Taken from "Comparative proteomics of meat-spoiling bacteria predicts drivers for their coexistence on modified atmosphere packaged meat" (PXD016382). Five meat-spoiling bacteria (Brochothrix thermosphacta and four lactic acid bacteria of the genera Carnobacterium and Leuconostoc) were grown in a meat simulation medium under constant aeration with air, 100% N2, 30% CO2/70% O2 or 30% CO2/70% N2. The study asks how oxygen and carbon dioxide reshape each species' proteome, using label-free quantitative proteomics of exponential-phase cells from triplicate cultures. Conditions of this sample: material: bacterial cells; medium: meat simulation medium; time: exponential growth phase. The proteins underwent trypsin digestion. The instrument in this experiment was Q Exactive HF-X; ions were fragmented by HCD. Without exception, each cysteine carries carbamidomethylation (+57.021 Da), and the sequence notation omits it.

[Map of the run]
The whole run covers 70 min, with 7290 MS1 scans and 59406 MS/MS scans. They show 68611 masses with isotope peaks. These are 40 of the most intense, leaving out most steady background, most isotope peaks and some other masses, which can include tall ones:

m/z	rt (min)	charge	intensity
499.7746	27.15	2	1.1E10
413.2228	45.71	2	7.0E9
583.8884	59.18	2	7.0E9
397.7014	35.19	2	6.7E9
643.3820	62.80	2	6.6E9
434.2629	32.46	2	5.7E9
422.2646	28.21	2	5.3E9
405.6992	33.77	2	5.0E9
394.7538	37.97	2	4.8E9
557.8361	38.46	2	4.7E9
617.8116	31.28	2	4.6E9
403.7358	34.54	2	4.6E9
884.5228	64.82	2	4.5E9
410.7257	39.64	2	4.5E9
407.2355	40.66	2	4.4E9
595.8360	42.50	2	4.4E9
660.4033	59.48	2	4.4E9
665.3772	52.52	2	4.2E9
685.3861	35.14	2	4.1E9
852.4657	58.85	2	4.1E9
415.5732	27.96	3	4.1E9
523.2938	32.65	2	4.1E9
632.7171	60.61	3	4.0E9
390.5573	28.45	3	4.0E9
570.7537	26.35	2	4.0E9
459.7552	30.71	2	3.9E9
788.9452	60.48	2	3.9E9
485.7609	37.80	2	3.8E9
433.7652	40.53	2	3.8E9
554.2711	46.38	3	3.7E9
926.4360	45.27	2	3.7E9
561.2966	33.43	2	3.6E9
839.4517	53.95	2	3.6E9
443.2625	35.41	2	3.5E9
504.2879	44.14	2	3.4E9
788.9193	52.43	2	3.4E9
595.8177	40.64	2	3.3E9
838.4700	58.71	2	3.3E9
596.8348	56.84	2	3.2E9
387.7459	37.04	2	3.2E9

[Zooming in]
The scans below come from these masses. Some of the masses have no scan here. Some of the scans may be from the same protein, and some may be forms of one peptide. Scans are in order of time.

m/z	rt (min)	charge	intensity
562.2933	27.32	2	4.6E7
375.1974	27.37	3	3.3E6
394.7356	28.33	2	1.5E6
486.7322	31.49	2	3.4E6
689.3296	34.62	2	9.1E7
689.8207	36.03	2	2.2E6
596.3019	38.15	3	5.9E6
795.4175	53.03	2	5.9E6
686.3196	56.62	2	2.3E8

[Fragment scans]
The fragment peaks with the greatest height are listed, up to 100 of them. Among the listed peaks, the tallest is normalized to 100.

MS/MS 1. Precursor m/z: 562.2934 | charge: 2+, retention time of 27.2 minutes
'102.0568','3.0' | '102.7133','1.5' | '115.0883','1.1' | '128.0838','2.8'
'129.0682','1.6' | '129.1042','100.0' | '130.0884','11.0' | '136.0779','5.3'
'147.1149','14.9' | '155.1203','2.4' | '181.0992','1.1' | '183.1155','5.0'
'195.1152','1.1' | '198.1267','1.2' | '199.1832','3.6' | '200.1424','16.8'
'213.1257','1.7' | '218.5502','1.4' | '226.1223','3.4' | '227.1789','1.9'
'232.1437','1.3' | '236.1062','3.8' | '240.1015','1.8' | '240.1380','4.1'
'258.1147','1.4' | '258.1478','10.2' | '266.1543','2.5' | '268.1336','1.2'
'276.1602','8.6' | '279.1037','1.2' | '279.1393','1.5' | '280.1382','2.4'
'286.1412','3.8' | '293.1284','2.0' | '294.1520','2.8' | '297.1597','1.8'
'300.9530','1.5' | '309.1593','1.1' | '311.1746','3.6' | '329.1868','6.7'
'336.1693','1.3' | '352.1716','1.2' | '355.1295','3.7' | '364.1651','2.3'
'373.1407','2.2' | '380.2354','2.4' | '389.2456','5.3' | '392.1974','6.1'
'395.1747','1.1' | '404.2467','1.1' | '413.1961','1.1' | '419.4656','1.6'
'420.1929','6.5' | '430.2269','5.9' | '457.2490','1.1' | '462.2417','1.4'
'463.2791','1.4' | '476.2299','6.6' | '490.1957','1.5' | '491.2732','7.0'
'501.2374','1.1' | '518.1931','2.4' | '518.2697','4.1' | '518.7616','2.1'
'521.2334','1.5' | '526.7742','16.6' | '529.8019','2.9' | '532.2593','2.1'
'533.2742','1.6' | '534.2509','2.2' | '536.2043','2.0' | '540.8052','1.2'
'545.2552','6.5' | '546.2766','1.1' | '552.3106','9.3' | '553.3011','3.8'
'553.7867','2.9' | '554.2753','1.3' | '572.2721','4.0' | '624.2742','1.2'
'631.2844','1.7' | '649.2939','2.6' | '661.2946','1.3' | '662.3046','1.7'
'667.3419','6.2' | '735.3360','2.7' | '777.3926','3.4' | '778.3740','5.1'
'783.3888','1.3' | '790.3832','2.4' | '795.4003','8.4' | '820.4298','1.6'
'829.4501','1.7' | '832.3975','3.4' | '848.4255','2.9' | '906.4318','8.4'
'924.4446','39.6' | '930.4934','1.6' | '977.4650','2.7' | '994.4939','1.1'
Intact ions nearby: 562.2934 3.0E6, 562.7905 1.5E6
Identified fragments: 129.10: y1-H2O | 924.44: y7 | 200.14: b2 | 526.77: y8++ | 147.11: y1 | 130.09: y1-NH3 | 258.15: y2-H2O | 552.31: y4 | 276.16: y2 | 795.40: y6 | 906.43: y7-H2O | 329.19: b3 | 667.34: y5 | 389.25: y3 | 136.08: imm. Y | 778.37: y6-NH3 | 183.12: b2-NH3 | 572.27: b5 | 355.13: int(EQD-H2O) | 311.17: b3-H2O | 777.39: y6-H2O | 102.06: imm. E | 848.43: b7 | 735.34: b6 | 977.47: b8 | 373.14: int(EQD) | 536.20: int(EQDY) | 240.10: int(EQ-H2O) | 820.43: a7 | 521.23: int(DYLE) | 258.11: int(EQ) | 279.10: int(DY) | 501.24: int(KEQD) | 457.25: b4
Possible identities:
#1 AKEQDYLEK | 99%
Source protein: Valine--tRNA ligase (valS, A0A291C1F8)

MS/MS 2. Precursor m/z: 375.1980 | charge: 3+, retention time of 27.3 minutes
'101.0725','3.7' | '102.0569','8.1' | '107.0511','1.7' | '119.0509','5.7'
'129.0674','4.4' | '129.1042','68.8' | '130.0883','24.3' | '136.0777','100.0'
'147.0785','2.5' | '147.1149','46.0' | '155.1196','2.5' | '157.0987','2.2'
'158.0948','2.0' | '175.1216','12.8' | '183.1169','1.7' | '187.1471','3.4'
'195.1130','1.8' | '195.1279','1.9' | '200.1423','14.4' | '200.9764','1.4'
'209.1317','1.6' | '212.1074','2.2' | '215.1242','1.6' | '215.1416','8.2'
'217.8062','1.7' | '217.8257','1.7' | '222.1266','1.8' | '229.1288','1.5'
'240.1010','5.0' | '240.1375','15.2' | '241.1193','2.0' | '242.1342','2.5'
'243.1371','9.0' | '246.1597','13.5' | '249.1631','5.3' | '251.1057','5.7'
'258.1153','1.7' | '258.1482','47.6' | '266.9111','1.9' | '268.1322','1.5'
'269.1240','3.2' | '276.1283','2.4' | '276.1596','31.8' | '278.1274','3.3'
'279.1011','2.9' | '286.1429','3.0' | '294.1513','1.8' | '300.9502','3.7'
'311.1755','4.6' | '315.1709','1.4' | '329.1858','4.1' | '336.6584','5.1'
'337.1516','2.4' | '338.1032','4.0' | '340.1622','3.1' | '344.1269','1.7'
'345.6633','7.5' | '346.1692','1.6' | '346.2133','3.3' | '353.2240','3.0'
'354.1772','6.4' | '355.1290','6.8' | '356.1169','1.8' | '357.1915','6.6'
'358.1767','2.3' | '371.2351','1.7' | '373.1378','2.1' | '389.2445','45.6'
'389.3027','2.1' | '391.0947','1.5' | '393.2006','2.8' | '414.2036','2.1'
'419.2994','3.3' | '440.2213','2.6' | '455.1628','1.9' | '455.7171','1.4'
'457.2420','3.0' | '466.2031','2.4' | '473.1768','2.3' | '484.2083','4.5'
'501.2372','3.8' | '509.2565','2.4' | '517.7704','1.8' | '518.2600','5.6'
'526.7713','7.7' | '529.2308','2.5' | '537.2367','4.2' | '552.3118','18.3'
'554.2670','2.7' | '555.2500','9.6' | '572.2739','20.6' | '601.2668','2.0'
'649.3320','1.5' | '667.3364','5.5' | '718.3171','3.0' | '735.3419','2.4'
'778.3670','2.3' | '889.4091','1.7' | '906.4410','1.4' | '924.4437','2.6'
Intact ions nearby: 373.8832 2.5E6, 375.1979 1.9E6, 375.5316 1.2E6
The same neutral mass as scan 1, at another charge and at about the same time. Shared peaks include scan 1's b6, y1, y2, y3, y4, y5, y7 and y8++.
Identified fragments: 136.08: imm. Y | 129.10: y1-H2O | 258.15: y2-H2O | 147.11: y1 | 389.24: y3 | 276.16: y2 | 130.09: y1-NH3 | 572.27: b5 | 552.31: y4 | 200.14: b2 | 555.25: b5-NH3 | 243.14: int(LE) | 215.14: int(LE-CO) | 102.06: imm. E | 526.77: y8++ | 355.13: int(EQD-H2O) | 251.11: int(DY-CO) | 518.26: y8-NH3++ | 667.34: y5 | 311.18: b3-H2O | 329.19: b3 | 501.24: int(KEQD) | 101.07: imm. Q | 278.13: b5-NH3++ | 718.32: b6-NH3 | 457.24: b4 | 279.10: int(DY) | 554.27: b5-H2O | 440.22: b4-NH3 | 924.44: y7 | 735.34: b6 | 778.37: y6-NH3 | 373.14: int(EQD) | 195.13: y3++ | 517.77: y8-H2O++ | 183.12: b2-NH3 | 371.24: y3-H2O | 649.33: y5-H2O | 229.13: b4++ | 906.44: y7-H2O
Possible identities:
#1 AKEQDYLEK | 99%
Source protein: Valine--tRNA ligase (valS, A0A291C1F8)

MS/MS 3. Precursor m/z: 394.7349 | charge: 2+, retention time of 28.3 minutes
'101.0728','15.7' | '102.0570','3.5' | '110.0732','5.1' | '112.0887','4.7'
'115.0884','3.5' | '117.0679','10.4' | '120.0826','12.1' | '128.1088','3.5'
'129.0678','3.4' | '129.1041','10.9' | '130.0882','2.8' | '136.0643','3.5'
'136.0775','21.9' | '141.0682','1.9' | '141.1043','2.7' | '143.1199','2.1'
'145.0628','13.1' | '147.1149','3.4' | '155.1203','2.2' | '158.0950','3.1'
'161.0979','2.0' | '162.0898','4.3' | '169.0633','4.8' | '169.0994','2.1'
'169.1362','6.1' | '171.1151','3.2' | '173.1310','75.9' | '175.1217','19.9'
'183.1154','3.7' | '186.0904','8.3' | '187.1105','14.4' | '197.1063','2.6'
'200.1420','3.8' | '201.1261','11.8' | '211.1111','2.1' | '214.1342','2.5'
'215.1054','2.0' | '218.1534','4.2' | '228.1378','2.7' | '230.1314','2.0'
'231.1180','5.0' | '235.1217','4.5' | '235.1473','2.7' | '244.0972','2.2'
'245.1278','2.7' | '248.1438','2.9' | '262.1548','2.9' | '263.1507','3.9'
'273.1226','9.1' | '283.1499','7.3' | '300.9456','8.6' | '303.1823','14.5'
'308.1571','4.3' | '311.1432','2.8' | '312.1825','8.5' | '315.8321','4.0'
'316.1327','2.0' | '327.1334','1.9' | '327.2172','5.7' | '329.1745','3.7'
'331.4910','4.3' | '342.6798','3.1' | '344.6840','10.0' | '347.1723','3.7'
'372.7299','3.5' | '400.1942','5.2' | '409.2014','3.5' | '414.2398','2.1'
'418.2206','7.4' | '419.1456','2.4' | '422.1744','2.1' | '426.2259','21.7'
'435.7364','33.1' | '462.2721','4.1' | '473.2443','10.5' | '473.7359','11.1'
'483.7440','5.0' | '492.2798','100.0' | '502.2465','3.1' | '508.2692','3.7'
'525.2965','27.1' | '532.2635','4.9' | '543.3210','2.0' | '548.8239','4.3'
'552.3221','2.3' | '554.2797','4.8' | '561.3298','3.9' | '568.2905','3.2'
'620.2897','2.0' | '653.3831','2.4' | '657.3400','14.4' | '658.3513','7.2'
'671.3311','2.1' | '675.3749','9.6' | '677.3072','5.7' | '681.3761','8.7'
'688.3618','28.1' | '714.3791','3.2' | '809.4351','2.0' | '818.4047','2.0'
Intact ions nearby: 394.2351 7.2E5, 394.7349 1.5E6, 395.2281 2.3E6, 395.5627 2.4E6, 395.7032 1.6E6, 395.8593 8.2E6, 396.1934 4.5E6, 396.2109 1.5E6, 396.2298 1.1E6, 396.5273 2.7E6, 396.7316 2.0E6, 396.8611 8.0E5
Identified fragments: 201.13: y2-NH3 | 129.10: y1-H2O | 675.37: y6 | 658.35: y6-NH3 | 218.15: y2 | 561.33: y5 | 200.14: a2 | 102.06: imm. E | 147.11: y1 | 130.09: y1-NH3 | 228.14: b2 | 211.11: b2-NH3 | 543.32: y5-H2O
Possible identities:
#1 LNETIAK | 90%
Source protein: Valine--tRNA ligase (valS, A0A291C1F8)

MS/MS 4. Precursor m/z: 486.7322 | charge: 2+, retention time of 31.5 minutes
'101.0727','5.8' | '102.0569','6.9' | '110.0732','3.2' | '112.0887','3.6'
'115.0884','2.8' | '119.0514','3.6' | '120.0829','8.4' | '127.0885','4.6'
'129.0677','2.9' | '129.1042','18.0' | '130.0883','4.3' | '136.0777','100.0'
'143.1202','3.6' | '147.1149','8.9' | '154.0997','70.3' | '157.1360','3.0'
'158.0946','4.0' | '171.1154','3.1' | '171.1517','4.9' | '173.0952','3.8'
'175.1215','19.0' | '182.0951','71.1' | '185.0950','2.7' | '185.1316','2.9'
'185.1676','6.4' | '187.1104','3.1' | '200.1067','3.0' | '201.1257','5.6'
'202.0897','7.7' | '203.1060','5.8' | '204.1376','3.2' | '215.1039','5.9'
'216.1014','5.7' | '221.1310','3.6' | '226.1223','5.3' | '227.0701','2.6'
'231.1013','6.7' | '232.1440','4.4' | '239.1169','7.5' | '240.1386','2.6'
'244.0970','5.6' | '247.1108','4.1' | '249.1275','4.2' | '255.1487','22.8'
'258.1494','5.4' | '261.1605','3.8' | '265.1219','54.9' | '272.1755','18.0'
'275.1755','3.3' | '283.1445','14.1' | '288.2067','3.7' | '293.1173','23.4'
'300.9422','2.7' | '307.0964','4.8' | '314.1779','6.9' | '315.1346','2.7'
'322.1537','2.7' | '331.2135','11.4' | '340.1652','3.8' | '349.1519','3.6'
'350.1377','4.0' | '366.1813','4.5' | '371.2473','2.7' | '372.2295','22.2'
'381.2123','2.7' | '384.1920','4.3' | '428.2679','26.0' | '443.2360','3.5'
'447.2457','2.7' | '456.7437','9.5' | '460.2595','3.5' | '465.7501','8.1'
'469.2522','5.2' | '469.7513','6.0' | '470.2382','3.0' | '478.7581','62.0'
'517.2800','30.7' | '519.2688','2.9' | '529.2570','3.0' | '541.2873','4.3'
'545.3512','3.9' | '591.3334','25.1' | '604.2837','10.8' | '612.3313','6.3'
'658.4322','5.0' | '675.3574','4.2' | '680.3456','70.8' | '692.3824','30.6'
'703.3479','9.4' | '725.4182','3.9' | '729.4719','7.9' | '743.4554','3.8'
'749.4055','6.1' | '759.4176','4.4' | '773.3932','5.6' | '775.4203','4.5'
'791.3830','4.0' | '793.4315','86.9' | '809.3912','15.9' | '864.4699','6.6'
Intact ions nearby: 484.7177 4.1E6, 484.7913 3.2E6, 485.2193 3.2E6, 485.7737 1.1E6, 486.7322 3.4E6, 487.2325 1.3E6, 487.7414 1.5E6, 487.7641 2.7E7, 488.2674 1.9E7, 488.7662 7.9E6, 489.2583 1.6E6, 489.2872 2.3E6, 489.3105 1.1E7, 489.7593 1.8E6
Identified fragments: 136.08: imm. Y | 680.35: y6 | 265.12: a2 | 517.28: y5 | 293.12: b2 | 175.12: y1 | 809.39: y7 | 331.21: y3 | 102.06: imm. E | 232.14: y2 | 791.38: y7-H2O | 158.09: y1-NH3 | 350.14: int(EYG) | 112.09: imm. R-NH3 | 460.26: y4 | 443.24: y4-NH3
Possible identities:
#1 YEYGEVGR | 99%
Source protein: Valine--tRNA ligase (valS, A0A291C1F8)

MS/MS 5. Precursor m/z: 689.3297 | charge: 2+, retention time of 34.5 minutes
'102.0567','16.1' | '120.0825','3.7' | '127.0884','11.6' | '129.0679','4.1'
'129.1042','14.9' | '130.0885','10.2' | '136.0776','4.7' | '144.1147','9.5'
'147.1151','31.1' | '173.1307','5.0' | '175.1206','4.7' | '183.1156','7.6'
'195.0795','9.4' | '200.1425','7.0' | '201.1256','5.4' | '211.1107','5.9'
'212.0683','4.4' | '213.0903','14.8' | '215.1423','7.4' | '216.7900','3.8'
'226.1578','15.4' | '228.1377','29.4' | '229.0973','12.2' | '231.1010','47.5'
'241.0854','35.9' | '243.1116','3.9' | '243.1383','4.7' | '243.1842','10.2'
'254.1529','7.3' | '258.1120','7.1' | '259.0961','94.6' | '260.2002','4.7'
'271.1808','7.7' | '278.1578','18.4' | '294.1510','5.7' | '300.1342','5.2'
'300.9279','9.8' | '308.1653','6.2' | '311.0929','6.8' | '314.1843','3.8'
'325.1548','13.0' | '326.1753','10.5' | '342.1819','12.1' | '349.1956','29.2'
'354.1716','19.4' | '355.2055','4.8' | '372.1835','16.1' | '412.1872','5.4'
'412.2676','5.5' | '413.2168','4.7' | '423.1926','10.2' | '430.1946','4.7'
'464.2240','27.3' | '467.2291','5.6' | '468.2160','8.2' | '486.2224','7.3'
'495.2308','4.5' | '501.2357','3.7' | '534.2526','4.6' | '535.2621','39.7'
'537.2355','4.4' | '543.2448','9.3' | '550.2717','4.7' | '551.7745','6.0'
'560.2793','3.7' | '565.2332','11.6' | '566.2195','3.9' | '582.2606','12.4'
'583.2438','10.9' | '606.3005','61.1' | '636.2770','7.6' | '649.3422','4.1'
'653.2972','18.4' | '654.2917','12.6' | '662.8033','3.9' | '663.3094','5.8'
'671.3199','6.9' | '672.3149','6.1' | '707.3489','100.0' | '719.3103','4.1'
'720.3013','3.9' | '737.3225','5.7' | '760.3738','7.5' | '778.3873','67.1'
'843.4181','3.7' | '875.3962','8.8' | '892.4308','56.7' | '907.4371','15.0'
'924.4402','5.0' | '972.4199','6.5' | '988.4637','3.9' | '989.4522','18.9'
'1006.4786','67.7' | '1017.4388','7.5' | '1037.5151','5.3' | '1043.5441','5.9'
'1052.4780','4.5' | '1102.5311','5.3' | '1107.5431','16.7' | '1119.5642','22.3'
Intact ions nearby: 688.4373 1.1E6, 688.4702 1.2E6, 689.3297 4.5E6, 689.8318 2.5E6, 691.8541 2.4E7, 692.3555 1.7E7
Identified fragments: 707.35: y7 | 259.10: b2 | 1006.48: y10 | 778.39: y8 | 606.30: y6 | 892.43: y9 | 231.10: a2 | 535.26: y5 | 241.09: b2-H2O | 147.12: y1 | 228.14: int(LN) | 349.20: y3 | 464.22: y4 | 1119.56: y11 | 989.45: y10-NH3 | 278.16: y2 | 653.30: b6-H2O | 372.18: b3 | 102.06: a1 | 129.10: y1-H2O | 582.26: b5-H2O | 229.10: int(NN) | 342.18: int(LNN) | 583.24: b5-NH3 | 130.09: y1-NH3 | 468.22: b4-H2O | 760.37: y8-H2O | 215.14: int(EL-CO) | 486.22: b4 | 258.11: int(AAD) | 200.14: int(LN-CO) | 551.77: y11-NH3++ | 1102.53: y11-NH3 | 300.13: int(NNA) | 243.14: int(EL) | 413.22: int(LNNA) | 495.23: y10-NH3++ | 988.46: y10-H2O | 560.28: y11++
Possible identities:
#1 EELNNATAADAMK | 99%
Source protein: Valine--tRNA ligase (valS, A0A291C1F8)

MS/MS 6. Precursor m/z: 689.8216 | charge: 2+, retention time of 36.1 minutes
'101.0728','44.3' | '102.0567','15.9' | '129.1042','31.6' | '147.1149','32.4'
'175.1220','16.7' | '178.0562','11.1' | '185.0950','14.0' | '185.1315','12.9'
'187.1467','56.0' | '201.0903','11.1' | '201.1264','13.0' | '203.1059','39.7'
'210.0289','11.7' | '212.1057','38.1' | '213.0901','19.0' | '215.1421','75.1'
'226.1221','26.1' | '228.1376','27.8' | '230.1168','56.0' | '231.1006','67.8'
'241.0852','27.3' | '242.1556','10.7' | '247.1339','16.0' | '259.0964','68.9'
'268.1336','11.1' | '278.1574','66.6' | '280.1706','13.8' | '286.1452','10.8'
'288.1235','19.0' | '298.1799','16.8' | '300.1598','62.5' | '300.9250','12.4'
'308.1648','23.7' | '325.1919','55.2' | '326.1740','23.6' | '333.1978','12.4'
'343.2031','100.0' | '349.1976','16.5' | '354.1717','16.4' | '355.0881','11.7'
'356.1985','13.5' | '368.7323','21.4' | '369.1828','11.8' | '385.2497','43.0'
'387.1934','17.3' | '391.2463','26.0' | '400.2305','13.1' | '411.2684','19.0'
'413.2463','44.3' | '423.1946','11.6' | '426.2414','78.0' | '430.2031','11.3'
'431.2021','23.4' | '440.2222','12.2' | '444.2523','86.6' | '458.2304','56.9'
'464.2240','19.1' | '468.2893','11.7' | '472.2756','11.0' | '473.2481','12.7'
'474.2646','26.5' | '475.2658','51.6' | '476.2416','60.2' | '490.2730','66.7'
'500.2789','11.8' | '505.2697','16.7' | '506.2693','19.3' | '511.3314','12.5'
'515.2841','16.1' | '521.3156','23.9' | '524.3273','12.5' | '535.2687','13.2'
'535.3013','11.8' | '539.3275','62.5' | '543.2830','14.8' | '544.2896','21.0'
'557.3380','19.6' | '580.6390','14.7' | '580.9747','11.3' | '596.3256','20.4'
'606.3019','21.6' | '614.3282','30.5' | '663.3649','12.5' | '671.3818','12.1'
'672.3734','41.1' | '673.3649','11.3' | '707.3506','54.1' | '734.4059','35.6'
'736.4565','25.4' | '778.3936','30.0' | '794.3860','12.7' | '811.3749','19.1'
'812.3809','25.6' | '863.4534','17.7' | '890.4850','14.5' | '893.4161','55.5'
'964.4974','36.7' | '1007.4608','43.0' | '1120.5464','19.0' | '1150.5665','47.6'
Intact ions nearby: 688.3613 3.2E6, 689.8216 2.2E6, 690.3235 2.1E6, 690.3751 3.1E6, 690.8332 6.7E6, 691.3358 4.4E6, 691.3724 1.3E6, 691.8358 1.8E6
Compared with scan 5, the neutral mass is about 0.98 Da heavier. Shared peaks include that scan's b2, y1, y2, y3, y4, y6, y7 and y8. Moved by the same mass: scan 5's y9 to 893.42, y10 to 1007.46, y11 to 1120.55.
Identified fragments: 259.10: b2 | 231.10: a2 | 278.16: y2 | 893.42: y9 | 707.35: y7 | 1007.46: y10 | 147.11: y1 | 129.10: y1-H2O | 778.39: y8 | 241.09: b2-H2O | 606.30: y6 | 464.22: y4 | 1120.55: y11 | 349.20: y3 | 102.06: a1
Possible identities:
#1 EELNN[Deamidated]ATAADAMK | 95%
Source protein: Valine--tRNA ligase (valS, A0A291C1F8)

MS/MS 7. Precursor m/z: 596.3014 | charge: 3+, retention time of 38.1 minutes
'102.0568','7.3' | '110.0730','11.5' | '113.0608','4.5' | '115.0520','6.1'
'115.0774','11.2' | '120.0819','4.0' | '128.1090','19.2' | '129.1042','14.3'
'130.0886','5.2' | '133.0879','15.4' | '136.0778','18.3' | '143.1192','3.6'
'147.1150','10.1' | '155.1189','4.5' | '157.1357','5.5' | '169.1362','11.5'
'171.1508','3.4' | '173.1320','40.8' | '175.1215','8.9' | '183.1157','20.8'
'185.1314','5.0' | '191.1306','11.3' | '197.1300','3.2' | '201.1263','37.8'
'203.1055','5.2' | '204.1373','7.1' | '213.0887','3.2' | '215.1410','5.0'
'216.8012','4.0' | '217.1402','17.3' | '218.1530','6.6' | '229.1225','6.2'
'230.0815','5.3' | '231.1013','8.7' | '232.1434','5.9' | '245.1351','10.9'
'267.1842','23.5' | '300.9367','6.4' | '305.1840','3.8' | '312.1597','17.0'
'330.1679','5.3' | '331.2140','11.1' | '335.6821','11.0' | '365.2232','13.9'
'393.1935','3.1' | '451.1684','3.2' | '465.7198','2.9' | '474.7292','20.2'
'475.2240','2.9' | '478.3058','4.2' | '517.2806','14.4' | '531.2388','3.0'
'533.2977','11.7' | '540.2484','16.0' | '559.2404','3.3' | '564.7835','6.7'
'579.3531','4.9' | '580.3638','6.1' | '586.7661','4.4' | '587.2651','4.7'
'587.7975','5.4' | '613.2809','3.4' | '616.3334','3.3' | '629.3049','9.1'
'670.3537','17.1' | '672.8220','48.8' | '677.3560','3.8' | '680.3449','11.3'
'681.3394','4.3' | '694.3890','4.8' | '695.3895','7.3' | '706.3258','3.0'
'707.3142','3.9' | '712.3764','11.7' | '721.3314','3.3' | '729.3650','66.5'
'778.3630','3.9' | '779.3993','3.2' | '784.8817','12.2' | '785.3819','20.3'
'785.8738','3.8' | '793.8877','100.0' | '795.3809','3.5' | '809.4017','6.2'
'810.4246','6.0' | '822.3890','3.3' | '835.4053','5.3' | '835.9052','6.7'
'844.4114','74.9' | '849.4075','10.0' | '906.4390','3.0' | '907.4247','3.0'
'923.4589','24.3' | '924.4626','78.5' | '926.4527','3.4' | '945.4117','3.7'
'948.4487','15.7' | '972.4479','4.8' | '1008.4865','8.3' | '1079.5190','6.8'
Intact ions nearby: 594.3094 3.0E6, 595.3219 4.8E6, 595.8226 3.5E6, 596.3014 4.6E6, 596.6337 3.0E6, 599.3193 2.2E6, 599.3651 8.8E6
Compared with scan 4, the neutral mass is about 814.43 Da heavier. The peaks in common include that scan's y1, y2, y3, y5 and y6.
Identified fragments: 793.89: y13++ | 844.41: y14++ | 729.37: y12++ | 672.82: y11++ | 173.13: a2 | 201.13: b2 | 183.12: b2-H2O | 136.08: imm. Y | 312.16: b3-H2O | 517.28: y5 | 784.88: y13-H2O++ | 680.34: y6 | 331.21: y3 | 629.30: y10++ | 175.12: y1 | 231.10: int(TE) | 102.06: imm. E | 835.91: y14-NH3++ | 564.78: y9++ | 229.12: int(EV) | 232.14: y2 | 330.17: b3 | 835.41: y14-H2O++ | 203.11: int(TE-CO) | 972.45: y8 | 213.09: int(TE-H2O)
Possible identities:
#1 VTELSERYEYGEVGR | 99%
Source protein: Valine--tRNA ligase (valS, A0A291C1F8)
Further peaks fit a co-eluting peptide: LMYDHGMIGR [z=2] - 245.14: b2 | 533.30: y5 | 670.35: y6 | 785.38: y7 | 948.45: y8

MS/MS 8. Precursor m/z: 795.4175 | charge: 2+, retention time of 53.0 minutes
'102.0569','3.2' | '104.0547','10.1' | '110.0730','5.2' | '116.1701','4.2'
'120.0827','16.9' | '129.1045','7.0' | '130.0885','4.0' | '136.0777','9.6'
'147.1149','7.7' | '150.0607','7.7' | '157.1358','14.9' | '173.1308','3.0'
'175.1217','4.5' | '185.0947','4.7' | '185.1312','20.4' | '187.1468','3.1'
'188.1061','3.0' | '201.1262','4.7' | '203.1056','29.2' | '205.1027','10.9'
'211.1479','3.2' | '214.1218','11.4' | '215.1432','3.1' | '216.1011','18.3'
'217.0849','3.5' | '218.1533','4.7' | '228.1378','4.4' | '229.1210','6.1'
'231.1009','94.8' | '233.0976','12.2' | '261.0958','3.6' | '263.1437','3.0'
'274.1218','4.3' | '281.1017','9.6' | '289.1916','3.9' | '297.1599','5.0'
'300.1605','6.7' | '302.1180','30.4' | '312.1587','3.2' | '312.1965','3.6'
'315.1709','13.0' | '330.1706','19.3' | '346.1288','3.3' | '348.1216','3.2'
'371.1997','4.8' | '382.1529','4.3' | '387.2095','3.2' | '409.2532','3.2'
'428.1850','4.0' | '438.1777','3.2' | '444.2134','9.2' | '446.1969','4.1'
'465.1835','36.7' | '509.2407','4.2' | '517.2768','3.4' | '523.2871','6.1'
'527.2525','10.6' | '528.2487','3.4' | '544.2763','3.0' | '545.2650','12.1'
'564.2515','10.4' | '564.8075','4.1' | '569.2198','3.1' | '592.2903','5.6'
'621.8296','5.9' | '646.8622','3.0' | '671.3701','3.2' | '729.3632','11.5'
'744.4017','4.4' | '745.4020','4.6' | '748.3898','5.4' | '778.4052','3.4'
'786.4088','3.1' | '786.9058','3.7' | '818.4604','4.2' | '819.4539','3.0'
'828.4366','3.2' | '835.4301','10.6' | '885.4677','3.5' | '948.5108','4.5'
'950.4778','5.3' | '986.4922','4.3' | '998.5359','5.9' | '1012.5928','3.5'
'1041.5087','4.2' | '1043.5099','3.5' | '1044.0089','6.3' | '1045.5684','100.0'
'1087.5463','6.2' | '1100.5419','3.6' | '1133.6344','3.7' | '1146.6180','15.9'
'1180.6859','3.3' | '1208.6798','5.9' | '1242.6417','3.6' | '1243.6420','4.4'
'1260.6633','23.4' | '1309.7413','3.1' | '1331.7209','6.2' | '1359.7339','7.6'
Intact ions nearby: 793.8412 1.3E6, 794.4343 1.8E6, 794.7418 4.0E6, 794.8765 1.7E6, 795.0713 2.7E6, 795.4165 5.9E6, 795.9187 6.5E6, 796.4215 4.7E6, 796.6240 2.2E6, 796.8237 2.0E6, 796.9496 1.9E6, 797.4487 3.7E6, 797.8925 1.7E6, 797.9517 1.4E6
Identified fragments: 1045.57: y9 | 231.10: b2 | 203.11: a2 | 1260.66: y11 | 330.17: b3 | 216.10: int(NT) | 1146.62: y10 | 315.17: int(VNT) | 233.10: int(TM) | 545.27: b5 | 214.12: int(VN) | 205.10: int(TM-CO) | 527.25: b5-H2O | 835.43: y7 | 104.05: imm. M | 281.10: y2 | 444.21: b4 | 150.06: y1 | 1359.73: y12 | 523.29: y9++ | 229.12: int(EV) | 998.54: b9 | 1208.68: b11 | 621.83: y11-H2O++ | 592.29: y5 | 748.39: y6 | 297.16: int(VNT-H2O) | 201.13: int(LS) | 948.51: y8 | 1243.64: y11-NH3 | 382.15: y3 | 564.81: y10-H2O++ | 786.91: p-NH3++ | 1242.64: y11-H2O | 312.20: int(TPL) | 1180.69: a11 | 211.15: int(PL) | 312.16: b3-H2O | 671.37: y12-H2O++ | 102.06: imm. E | 786.41: p-H2O++ | 1309.74: b12 | 215.14: int(IT) | 187.15: int(IT-CO) | 188.11: int(NT-CO) | 173.13: int(LS-CO) | 646.86: b12-NH3++
Possible identities:
#1 TEVNTPLSRPITMM | 99%
Source protein: Valine--tRNA ligase (valS, A0A291C1F8)

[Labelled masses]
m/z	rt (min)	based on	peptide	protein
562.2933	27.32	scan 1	AKEQDYLEK	valS
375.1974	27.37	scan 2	AKEQDYLEK	valS
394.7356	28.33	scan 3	LNETIAK	valS
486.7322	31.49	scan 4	YEYGEVGR	valS
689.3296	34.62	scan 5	EELNNATAADAMK	valS
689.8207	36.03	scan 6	EELNN[Deamidated]ATAADAMK	valS
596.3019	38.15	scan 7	VTELSERYEYGEVGR	valS
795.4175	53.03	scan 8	TEVNTPLSRPITMM	valS
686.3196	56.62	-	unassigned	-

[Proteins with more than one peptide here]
- Scans 1, 2, 3, 4, 5, 6, 7 and 8: 6 peptides of Valine--tRNA ligase (valS, A0A291C1F8). These scans cover residues 613-634, 714-726, 740-753 and 857-865 of its 879 residues.